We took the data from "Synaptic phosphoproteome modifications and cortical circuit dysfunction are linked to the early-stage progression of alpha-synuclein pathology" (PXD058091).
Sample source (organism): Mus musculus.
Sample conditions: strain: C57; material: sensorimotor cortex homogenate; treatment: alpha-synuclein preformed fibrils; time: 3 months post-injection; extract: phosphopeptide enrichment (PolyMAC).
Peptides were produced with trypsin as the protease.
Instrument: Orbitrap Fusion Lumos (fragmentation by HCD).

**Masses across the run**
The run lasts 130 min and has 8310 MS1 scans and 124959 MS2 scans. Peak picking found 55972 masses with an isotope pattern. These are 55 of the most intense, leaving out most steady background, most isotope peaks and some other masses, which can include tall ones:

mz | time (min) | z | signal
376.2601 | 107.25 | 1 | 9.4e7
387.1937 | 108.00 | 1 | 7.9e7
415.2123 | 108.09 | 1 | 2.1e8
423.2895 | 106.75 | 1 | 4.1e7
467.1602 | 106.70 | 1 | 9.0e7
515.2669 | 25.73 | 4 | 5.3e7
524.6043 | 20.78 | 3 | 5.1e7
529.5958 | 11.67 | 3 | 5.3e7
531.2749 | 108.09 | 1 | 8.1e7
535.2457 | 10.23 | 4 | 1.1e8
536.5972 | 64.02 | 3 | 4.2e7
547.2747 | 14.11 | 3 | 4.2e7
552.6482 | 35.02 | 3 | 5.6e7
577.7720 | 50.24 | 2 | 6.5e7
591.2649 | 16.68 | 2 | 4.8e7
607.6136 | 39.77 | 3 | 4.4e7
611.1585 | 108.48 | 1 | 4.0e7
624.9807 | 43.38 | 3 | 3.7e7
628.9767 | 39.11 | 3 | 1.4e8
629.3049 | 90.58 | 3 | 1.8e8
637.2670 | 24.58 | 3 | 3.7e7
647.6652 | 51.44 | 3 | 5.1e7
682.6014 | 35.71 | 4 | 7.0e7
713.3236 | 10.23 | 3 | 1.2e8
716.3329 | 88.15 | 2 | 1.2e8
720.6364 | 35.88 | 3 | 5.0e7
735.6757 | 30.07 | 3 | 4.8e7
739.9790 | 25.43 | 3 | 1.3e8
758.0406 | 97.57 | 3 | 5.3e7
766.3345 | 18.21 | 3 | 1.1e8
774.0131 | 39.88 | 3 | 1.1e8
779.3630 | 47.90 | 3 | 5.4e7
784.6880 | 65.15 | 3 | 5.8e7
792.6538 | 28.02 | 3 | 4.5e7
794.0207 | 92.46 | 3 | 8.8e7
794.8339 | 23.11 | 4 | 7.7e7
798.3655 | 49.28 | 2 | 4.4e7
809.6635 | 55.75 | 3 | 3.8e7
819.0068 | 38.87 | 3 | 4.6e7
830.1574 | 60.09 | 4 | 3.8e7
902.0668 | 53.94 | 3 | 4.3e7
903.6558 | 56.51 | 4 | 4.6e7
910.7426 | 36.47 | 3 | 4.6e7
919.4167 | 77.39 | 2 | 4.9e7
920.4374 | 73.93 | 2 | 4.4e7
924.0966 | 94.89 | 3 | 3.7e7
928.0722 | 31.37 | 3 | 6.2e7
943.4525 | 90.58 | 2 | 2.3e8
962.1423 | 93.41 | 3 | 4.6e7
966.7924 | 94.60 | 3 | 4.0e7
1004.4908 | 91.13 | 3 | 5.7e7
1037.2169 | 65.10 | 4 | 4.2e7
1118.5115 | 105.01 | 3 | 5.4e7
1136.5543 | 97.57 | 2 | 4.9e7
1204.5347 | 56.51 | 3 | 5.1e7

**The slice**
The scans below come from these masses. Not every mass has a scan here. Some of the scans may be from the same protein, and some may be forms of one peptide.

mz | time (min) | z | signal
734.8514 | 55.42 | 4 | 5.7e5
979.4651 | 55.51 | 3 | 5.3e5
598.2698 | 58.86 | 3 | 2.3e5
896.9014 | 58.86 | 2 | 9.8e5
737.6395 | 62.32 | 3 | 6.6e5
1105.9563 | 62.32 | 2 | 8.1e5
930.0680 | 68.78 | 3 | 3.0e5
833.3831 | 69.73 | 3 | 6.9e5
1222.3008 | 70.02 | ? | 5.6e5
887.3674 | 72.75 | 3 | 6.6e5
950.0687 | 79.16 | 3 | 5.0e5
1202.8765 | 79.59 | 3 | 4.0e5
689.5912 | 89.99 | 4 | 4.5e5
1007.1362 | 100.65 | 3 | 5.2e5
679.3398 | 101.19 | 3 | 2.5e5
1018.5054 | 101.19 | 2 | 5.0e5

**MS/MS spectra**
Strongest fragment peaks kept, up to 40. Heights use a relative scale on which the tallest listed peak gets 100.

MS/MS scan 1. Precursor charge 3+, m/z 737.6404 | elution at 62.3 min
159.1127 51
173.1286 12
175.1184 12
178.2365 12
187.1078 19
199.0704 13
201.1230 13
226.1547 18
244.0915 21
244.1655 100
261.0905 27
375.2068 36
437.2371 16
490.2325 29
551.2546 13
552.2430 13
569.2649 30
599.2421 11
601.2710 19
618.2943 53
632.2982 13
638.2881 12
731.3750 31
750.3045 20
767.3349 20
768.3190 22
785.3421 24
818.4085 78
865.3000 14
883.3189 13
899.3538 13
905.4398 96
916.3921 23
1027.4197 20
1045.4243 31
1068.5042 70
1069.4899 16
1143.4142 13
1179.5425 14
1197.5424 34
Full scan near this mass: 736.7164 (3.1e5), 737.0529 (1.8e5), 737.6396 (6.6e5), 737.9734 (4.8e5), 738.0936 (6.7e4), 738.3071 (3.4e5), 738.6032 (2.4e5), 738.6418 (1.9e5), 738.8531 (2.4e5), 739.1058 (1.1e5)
Assigned peaks: [(244.1655, "y2 +PK"), (375.2068, "y3 +M"), (490.2325, "y4 +D"), (618.2943, "y5 +Q"), (731.3750, "y6 +L"), (818.4085, "y7 +S"), (905.4398, "y8 +S"), (1068.5042, "y9 +Y"), (1197.5424, "y10 +E"), (187.1078, "b2 +SV"), (883.3189, "b8"), (226.1547, "y2-H2O"), (601.2710, "y5-NH3"), (1179.5425, "y10-H2O"), (569.2649, "b6-H3PO4"), (785.3421, "b8-H3PO4"), (1045.4243, "b10-H3PO4"), (159.1127, "a2"), (173.1286, "int SL-CO"), (201.1230, "int SL"), (244.0915, "int QD"), (261.0905, "int EM")]
First choice: SVAS[Phospho]NQSEMEYSSLQDMPK [85%]; SVASNQS[Phospho]EMEYSSLQDMPK [10%]
The doubt is over which residue is modified.
From: Cell cycle and apoptosis regulator protein 2 (Ccar2, Q8VDP4)

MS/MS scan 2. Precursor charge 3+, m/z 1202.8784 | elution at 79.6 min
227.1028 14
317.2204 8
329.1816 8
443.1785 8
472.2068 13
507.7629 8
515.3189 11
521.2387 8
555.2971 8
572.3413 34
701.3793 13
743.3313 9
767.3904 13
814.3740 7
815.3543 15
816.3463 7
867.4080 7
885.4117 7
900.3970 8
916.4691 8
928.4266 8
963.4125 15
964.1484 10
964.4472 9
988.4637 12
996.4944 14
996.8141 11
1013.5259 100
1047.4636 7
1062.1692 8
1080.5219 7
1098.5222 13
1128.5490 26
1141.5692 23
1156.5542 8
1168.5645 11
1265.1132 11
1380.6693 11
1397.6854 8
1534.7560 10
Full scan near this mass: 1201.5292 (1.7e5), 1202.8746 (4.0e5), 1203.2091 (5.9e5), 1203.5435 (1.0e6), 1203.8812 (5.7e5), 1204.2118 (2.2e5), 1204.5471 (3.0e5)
Assigned peaks: [(317.2204, "y3 +GLK"), (515.3189, "y5 +PT"), (572.3413, "y6 +G"), (701.3793, "y7 +E"), (916.4691, "y9 +SQ"), (1013.5259, "y10 +P"), (1128.5490, "y11 +D"), (815.3543, "b8"), (928.4266, "b9 +L"), (996.4944, "y10-NH3"), (1397.6854, "y14-H3PO4"), (227.1028, "int PE"), (329.1816, "int LQS"), (443.1785, "int PESE"), (472.2068, "int PSTGE")]
First choice: EVDPSTGELQSLQMPESEGPSS[Phospho]LDPSQEGPTGLK [35%]; EVDPSTGELQSLQMPESEGPS[Phospho]SLDPSQEGPTGLK [35%]; EVDPSTGELQS[Phospho]LQMPESEGPSSLDPSQEGPTGLK [10%]; EVDPSTGELQSLQMPES[Phospho]EGPSSLDPSQEGPTGLK [5%]
The doubt is over which residue is modified.
From: Sequestosome-1 (Sqstm1, Q64337)

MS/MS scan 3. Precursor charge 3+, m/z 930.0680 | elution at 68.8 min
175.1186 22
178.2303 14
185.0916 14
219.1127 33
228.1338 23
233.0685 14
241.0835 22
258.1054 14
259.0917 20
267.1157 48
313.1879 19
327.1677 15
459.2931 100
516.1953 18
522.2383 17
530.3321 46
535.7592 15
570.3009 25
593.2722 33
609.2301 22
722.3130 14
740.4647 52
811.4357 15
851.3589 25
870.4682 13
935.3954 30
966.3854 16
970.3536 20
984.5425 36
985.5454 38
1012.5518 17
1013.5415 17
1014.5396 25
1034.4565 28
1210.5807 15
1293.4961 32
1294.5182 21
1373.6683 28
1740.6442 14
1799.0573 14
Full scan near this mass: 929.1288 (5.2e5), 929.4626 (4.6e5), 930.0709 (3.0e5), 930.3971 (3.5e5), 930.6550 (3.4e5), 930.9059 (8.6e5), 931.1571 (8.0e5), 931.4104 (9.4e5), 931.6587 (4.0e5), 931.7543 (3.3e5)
Assigned peaks: [(175.1186, "y1 +R"), (522.2383, "y4 +EMS"), (593.2722, "y5 +A"), (722.3130, "y6 +E"), (851.3589, "y7 +E"), (966.3854, "y8 +D"), (870.4682, "b8"), (1293.4961, "y11-H3PO4")]
First choice: KLPSESDLLEGEVT[Phospho]DEDEEAEMSR [85%]
From: Inactive phospholipase C-like protein 1 (Plcl1, Q3USB7)

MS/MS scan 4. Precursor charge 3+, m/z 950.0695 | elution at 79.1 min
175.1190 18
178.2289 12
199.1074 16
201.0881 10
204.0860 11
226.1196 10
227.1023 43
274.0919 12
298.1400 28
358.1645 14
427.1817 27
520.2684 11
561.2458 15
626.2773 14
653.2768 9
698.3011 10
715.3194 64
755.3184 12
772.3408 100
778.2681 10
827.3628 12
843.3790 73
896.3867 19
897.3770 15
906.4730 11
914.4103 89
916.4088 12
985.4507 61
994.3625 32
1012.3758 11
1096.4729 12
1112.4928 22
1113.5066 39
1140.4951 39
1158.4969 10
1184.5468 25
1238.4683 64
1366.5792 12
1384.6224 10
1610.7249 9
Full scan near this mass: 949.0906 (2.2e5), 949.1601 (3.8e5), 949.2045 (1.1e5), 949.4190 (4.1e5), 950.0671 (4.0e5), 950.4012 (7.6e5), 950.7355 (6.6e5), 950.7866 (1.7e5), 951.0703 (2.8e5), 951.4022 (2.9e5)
Assigned peaks: [(175.1190, "y1 +R"), (561.2458, "y4 +PC[Carbamidomethyl]E"), (715.3194, "y6 +PG"), (358.1645, "y6++"), (772.3408, "y7 +G"), (843.3790, "y8 +A"), (914.4103, "y9 +A"), (985.4507, "y10 +A"), (1113.5066, "y11 +Q"), (1184.5468, "y12 +A"), (1384.6224, "y14 +AE"), (1610.7249, "y16 +PE"), (778.2681, "b5"), (1012.3758, "b7 +FS"), (1238.4683, "b9 +PE"), (755.3184, "y7-NH3"), (520.2684, "b4-H3PO4"), (827.3628, "b6-H3PO4"), (994.3625, "b7-H2O"), (1140.4951, "b9-H3PO4"), (1366.5792, "b11-H3PO4"), (199.1074, "int PE-CO"), (201.0881, "int EA"), (226.1196, "int AGP"), (227.1023, "int PE"), (298.1400, "int PEA"), (427.1817, "int EPEA"), (626.2773, "int PEAEAQ"), (653.2768, "int PEPEAE")]
First choice: RFS[Phospho]FC[Carbamidomethyl]FSPEPEAEAQAAAGPGPC[Carbamidomethyl]ER [95%]; RFSFC[Carbamidomethyl]FS[Phospho]PEPEAEAQAAAGPGPC[Carbamidomethyl]ER [5%]
The doubt is over which residue is modified.
From: Sequestosome-1 (Sqstm1, Q64337)

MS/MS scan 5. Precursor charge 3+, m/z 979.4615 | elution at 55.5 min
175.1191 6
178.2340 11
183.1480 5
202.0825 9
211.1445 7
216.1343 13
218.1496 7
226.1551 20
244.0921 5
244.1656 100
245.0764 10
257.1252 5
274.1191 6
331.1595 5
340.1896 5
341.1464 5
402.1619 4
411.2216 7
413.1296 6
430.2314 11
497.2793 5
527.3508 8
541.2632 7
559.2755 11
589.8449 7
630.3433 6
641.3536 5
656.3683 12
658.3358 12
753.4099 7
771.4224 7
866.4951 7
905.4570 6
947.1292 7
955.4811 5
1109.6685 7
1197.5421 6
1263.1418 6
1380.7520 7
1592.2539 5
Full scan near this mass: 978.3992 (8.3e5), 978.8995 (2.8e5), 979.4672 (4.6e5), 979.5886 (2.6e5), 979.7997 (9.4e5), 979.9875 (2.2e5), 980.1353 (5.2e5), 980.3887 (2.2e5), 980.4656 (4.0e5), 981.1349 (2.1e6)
Assigned peaks: [(244.1656, "y2 +PK"), (527.3508, "y5 +GLL"), (771.4224, "y7 +ED"), (1109.6685, "y10 +PLK"), (430.2314, "b4"), (559.2755, "b5 +E"), (658.3358, "b6 +V"), (226.1551, "y2-H2O"), (753.4099, "y7-H2O"), (589.8449, "y11-H3PO4++"), (1380.7520, "y13-H3PO4"), (905.4570, "y18-H3PO4++"), (541.2632, "b5-H2O"), (630.3433, "a6"), (183.1480, "int PL-CO"), (211.1445, "int PL"), (216.1343, "int SK"), (244.0921, "int NE"), (245.0764, "int DE"), (331.1595, "int SKD"), (402.1619, "int NEGT")]
First choice: VSKDEVQNEGTAAESDS[Phospho]PLKEDGLLPK [85%]
From: Cell cycle and apoptosis regulator protein 2 (Ccar2, Q8VDP4)

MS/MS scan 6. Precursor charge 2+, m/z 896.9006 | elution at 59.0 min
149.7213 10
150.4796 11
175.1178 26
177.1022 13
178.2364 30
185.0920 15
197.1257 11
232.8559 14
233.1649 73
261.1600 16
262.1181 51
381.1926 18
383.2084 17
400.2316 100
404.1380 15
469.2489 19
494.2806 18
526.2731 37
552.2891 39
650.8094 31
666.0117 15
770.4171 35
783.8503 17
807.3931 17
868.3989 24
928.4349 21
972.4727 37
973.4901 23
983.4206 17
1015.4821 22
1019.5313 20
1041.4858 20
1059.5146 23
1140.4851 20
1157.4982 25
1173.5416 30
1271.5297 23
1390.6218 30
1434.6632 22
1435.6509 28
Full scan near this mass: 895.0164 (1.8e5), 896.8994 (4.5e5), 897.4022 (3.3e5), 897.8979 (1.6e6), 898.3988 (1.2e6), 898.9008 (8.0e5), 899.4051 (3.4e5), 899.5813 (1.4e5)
Assigned peaks: [(175.1178, "y1 +R"), (400.2316, "y3 +PQ"), (868.3989, "y7"), (983.4206, "y8 +D"), (1157.4982, "y10 +SS"), (1271.5297, "y11 +N"), (261.1600, "b2 +LF"), (383.2084, "y3-NH3"), (469.2489, "y4-H3PO4"), (770.4171, "y7-H3PO4"), (972.4727, "y9-H3PO4"), (1059.5146, "y10-H3PO4"), (1173.5416, "y11-H3PO4"), (1434.6632, "y14-H3PO4"), (233.1649, "a2"), (262.1181, "int FN")]
First choice: LFGGFNSSDTVTS[Phospho]PQR [95%]
From: Proto-oncogene tyrosine-protein kinase Src (Src, P05480)

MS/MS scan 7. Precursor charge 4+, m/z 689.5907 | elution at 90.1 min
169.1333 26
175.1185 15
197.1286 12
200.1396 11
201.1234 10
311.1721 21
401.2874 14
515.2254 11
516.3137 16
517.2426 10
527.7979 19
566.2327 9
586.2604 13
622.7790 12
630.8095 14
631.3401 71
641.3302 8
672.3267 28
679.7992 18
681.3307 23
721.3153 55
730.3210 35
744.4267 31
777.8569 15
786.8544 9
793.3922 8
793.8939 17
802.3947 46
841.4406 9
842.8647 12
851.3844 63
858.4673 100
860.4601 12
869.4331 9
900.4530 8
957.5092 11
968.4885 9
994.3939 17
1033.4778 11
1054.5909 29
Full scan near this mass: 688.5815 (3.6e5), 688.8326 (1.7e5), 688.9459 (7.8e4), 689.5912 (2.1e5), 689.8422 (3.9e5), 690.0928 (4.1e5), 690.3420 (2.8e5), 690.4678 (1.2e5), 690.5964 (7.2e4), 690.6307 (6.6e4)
Assigned peaks: [(175.1185, "y1 +R"), (401.2874, "y3 +LI"), (516.3137, "y4 +D"), (631.3401, "y5 +D"), (744.4267, "y6 +I"), (858.4673, "y7 +N"), (1054.5909, "y9 +PV"), (527.7979, "y9++"), (994.3939, "b9"), (566.2327, "b10++ +H"), (622.7790, "b11++ +I"), (679.7992, "b12++ +N"), (730.3210, "b13++ +T"), (786.8544, "b14++ +I"), (851.3844, "b15++ +E"), (841.4406, "y7-NH3"), (515.2254, "b5-H3PO4"), (586.2604, "b6-H3PO4"), (1033.4778, "b10-H3PO4"), (517.2426, "b10-H3PO4++"), (630.8095, "b12-H3PO4++"), (681.3307, "b13-H3PO4++"), (721.3153, "b13-H2O++"), (777.8569, "b14-H2O++"), (802.3947, "b15-H3PO4++"), (842.8647, "b15-NH3++"), (900.4530, "b17-H3PO4++"), (169.1333, "int PV-CO"), (197.1286, "int PV"), (311.1721, "int PNV")]
First choice: DRSSS[Phospho]APNVHINTIEPVNIDDLIR [40%]; DRSS[Phospho]SAPNVHINTIEPVNIDDLIR [30%]; DRS[Phospho]SSAPNVHINTIEPVNIDDLIR [30%]
The doubt is over which residue is modified.
From: Serine/threonine-protein kinase B-raf (Braf, P28028)

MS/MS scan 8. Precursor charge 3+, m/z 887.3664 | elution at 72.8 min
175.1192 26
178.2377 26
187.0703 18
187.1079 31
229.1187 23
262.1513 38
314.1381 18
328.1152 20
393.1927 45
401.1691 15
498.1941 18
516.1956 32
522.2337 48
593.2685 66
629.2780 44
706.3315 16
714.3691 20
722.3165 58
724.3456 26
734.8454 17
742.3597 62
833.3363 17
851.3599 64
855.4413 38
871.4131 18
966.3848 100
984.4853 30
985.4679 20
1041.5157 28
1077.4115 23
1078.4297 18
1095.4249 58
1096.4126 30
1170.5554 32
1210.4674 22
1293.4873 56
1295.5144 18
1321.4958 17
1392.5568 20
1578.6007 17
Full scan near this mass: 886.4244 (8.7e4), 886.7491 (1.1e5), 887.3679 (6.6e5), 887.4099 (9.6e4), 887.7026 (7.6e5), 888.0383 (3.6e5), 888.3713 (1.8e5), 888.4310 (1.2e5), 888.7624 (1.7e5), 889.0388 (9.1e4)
Compared with scan 3, this peptide measures about 128.10 Da lighter. Recurring here: that scan's y1, y4, y5, y6, y7 and y8. Moved by the same mass: scan 3's b8 to 742.3597 (b7 here).
Assigned peaks: [(175.1192, "y1 +R"), (262.1513, "y2 +S"), (393.1927, "y3 +M"), (522.2337, "y4 +E"), (593.2685, "y5 +A"), (722.3165, "y6 +E"), (851.3599, "y7 +E"), (966.3848, "y8 +D"), (1095.4249, "y9 +E"), (1210.4674, "y10 +D"), (629.2780, "b6"), (742.3597, "b7 +L"), (855.4413, "b8 +L"), (984.4853, "b9 +E"), (1041.5157, "b10 +G"), (1170.5554, "b11 +E"), (833.3363, "y7-H2O"), (1077.4115, "y9-H2O"), (1293.4873, "y11-H3PO4"), (1392.5568, "y12-H3PO4"), (724.3456, "b7-H2O"), (714.3691, "a7"), (187.0703, "int EG"), (229.1187, "int DL"), (401.1691, "int PSES"), (516.1956, "int PSESD")]
First choice: LPSESDLLEGEVT[Phospho]DEDEEAEMSR [99%]
From: Inactive phospholipase C-like protein 1 (Plcl1, Q3USB7)

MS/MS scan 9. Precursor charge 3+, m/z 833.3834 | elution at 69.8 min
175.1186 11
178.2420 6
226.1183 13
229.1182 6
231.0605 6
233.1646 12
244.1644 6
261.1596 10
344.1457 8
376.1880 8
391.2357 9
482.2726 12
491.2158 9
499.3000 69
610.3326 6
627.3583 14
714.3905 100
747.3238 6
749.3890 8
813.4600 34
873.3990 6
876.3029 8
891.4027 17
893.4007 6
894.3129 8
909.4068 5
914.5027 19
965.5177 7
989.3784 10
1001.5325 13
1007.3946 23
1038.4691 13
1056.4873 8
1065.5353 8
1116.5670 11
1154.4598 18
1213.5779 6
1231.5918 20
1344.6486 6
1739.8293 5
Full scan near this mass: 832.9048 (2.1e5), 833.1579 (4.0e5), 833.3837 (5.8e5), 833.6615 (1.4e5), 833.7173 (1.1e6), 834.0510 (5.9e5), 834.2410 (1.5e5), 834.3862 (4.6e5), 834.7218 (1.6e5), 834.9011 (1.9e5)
Assigned peaks: [(175.1186, "y1 +R"), (499.3000, "y4 +PNL"), (627.3583, "y5 +Q"), (714.3905, "y6 +S"), (813.4600, "y7 +V"), (914.5027, "y8 +T"), (1001.5325, "y9 +S"), (1116.5670, "y10 +D"), (1231.5918, "y11 +D"), (894.3129, "b7"), (1007.3946, "b8 +I"), (1154.4598, "b9 +F"), (482.2726, "y4-NH3"), (610.3326, "y5-NH3"), (1213.5779, "y11-H2O"), (876.3029, "b7-H2O"), (909.4068, "b8-H3PO4"), (989.3784, "b8-H2O"), (1056.4873, "b9-H3PO4"), (226.1183, "int QP"), (229.1182, "int LD"), (231.0605, "int DD"), (233.1646, "int IF-CO"), (261.1596, "int IF"), (344.1457, "int LDD"), (376.1880, "int FLD"), (491.2158, "int FLDD")]
First choice: KYSS[Phospho]C[Carbamidomethyl]STIFLDDSTVSQPNLR [40%]; KYS[Phospho]SC[Carbamidomethyl]STIFLDDSTVSQPNLR [40%]; KYSSC[Carbamidomethyl]S[Phospho]TIFLDDSTVSQPNLR [15%]
The doubt is over which residue is modified.
From: Cyclin-Y-like protein 1 (Ccnyl1, D3YUJ3)

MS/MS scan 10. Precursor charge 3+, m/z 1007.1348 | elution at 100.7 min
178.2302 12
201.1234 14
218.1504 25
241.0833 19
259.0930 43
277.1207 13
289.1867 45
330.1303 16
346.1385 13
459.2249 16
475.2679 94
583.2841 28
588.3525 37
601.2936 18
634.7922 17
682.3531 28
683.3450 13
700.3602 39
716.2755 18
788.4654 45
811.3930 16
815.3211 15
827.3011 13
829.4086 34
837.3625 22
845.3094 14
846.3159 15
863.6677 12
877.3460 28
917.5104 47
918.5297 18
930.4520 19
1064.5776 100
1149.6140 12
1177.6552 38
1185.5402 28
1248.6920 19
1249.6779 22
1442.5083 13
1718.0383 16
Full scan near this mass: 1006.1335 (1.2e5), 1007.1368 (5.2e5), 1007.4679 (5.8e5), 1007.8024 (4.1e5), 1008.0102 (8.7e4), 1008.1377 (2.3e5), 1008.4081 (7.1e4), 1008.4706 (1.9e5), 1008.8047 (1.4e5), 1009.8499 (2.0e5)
Assigned peaks: [(218.1504, "y2 +AK"), (289.1867, "y3 +A"), (475.2679, "y4 +W"), (588.3525, "y5 +I"), (788.4654, "y7 +SL"), (917.5104, "y8 +E"), (1064.5776, "y9 +F"), (1177.6552, "y10 +I"), (1248.6920, "y11 +A"), (601.2936, "b7"), (700.3602, "b8 +V"), (829.4086, "b9 +E"), (930.4520, "b10 +T"), (201.1234, "y2-NH3"), (583.2841, "b7-H2O"), (682.3531, "b8-H2O"), (683.3450, "b8-NH3"), (811.3930, "b9-H2O"), (1185.5402, "b13-H3PO4"), (241.0833, "int EE-H2O"), (259.0930, "int EE"), (277.1207, "int FE"), (330.1303, "int EEA")]
First choice: VGAGSQTVETGS[Phospho]ETEEEAIFESLIWAAK [70%]; VGAGSQTVETGSET[Phospho]EEEAIFESLIWAAK [25%]
The doubt is over which residue is modified.
From: G-protein coupled receptor-associated sorting protein 1 (Gprasp1, Q5U4C1)

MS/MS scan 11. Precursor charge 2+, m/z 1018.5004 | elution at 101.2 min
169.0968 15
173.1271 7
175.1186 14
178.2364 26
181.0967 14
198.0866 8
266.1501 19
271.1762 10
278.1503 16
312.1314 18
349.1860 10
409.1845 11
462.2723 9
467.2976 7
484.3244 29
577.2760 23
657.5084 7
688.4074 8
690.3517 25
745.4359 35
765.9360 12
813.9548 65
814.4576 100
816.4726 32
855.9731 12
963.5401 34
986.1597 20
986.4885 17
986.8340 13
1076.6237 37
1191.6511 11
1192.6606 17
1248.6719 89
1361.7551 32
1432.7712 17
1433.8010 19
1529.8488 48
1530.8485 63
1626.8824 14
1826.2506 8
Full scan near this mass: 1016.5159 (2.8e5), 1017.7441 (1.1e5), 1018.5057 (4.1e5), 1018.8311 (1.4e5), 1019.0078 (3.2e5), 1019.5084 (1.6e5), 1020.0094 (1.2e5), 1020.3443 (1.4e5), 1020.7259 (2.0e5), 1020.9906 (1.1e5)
Assigned peaks: [(175.1186, "y1 +R"), (484.3244, "y4 +PVL"), (688.4074, "y6 +GF"), (745.4359, "y7 +G"), (816.4726, "y8 +A"), (963.5401, "y9 +F"), (1076.6237, "y10 +L"), (1191.6511, "y11 +D"), (1248.6719, "y12 +G"), (1361.7551, "y13 +L"), (1529.8488, "y15 +PA"), (813.9548, "y16++ +P"), (271.1762, "y2-NH3"), (467.2976, "y4-NH3"), (312.1314, "b4-H3PO4"), (409.1845, "b5-H3PO4"), (577.2760, "b7-H3PO4"), (690.3517, "b8-H3PO4"), (169.0968, "int PA"), (266.1501, "int PPA"), (814.4576, "y16++ iso1"), (1530.8485, "y15 iso1")]
First choice: GGNT[Phospho]PPALGDLFAGGFPVLR [99%]
From: WAS/WASL-interacting protein family member 3 (Wipf3, P0C7L0)

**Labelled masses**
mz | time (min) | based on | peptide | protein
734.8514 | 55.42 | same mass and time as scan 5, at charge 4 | VSKDEVQNEGTAAESDS[Phospho]PLKEDGLLPK | Ccar2
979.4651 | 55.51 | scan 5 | VSKDEVQNEGTAAESDS[Phospho]PLKEDGLLPK | Ccar2
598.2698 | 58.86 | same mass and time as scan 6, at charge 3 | LFGGFNSSDTVTS[Phospho]PQR | Src
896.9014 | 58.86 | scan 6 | LFGGFNSSDTVTS[Phospho]PQR | Src
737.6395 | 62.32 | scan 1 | SVAS[Phospho]NQSEMEYSSLQDMPK (site uncertain) | Ccar2
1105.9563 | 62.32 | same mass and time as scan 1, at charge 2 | SVAS[Phospho]NQSEMEYSSLQDMPK (site uncertain) | Ccar2
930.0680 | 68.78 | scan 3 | KLPSESDLLEGEVT[Phospho]DEDEEAEMSR | Plcl1
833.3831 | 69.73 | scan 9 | KYSS[Phospho]C[Carbamidomethyl]STIFLDDSTVSQPNLR (site uncertain) | Ccnyl1
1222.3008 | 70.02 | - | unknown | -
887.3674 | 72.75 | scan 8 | LPSESDLLEGEVT[Phospho]DEDEEAEMSR | Plcl1
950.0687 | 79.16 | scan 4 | RFS[Phospho]FC[Carbamidomethyl]FSPEPEAEAQAAAGPGPC[Carbamidomethyl]ER (site uncertain) | Sqstm1
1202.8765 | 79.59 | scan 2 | EVDPSTGELQSLQMPESEGPSS[Phospho]LDPSQEGPTGLK (site uncertain) | Sqstm1
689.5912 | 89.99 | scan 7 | DRSSS[Phospho]APNVHINTIEPVNIDDLIR (site uncertain) | Braf
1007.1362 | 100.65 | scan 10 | VGAGSQTVETGS[Phospho]ETEEEAIFESLIWAAK (site uncertain) | Gprasp1
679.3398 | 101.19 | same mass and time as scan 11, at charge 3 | GGNT[Phospho]PPALGDLFAGGFPVLR | Wipf3
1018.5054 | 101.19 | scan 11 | GGNT[Phospho]PPALGDLFAGGFPVLR | Wipf3

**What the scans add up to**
- Scans 1 and 5: 2 peptides of Cell cycle and apoptosis regulator protein 2 (Ccar2, Q8VDP4). These scans cover residues 596-622 and 674-692 of its 922 residues.
- Scans 2 and 4: 2 peptides of Sequestosome-1 (Sqstm1, Q64337). These scans cover residues 22-46 and 347-380 of its 442 residues.
- Scans 3 and 8: 2 peptides of Inactive phospholipase C-like protein 1 (Plcl1, Q3USB7). These scans cover residues 544-567 of its 1096 residues.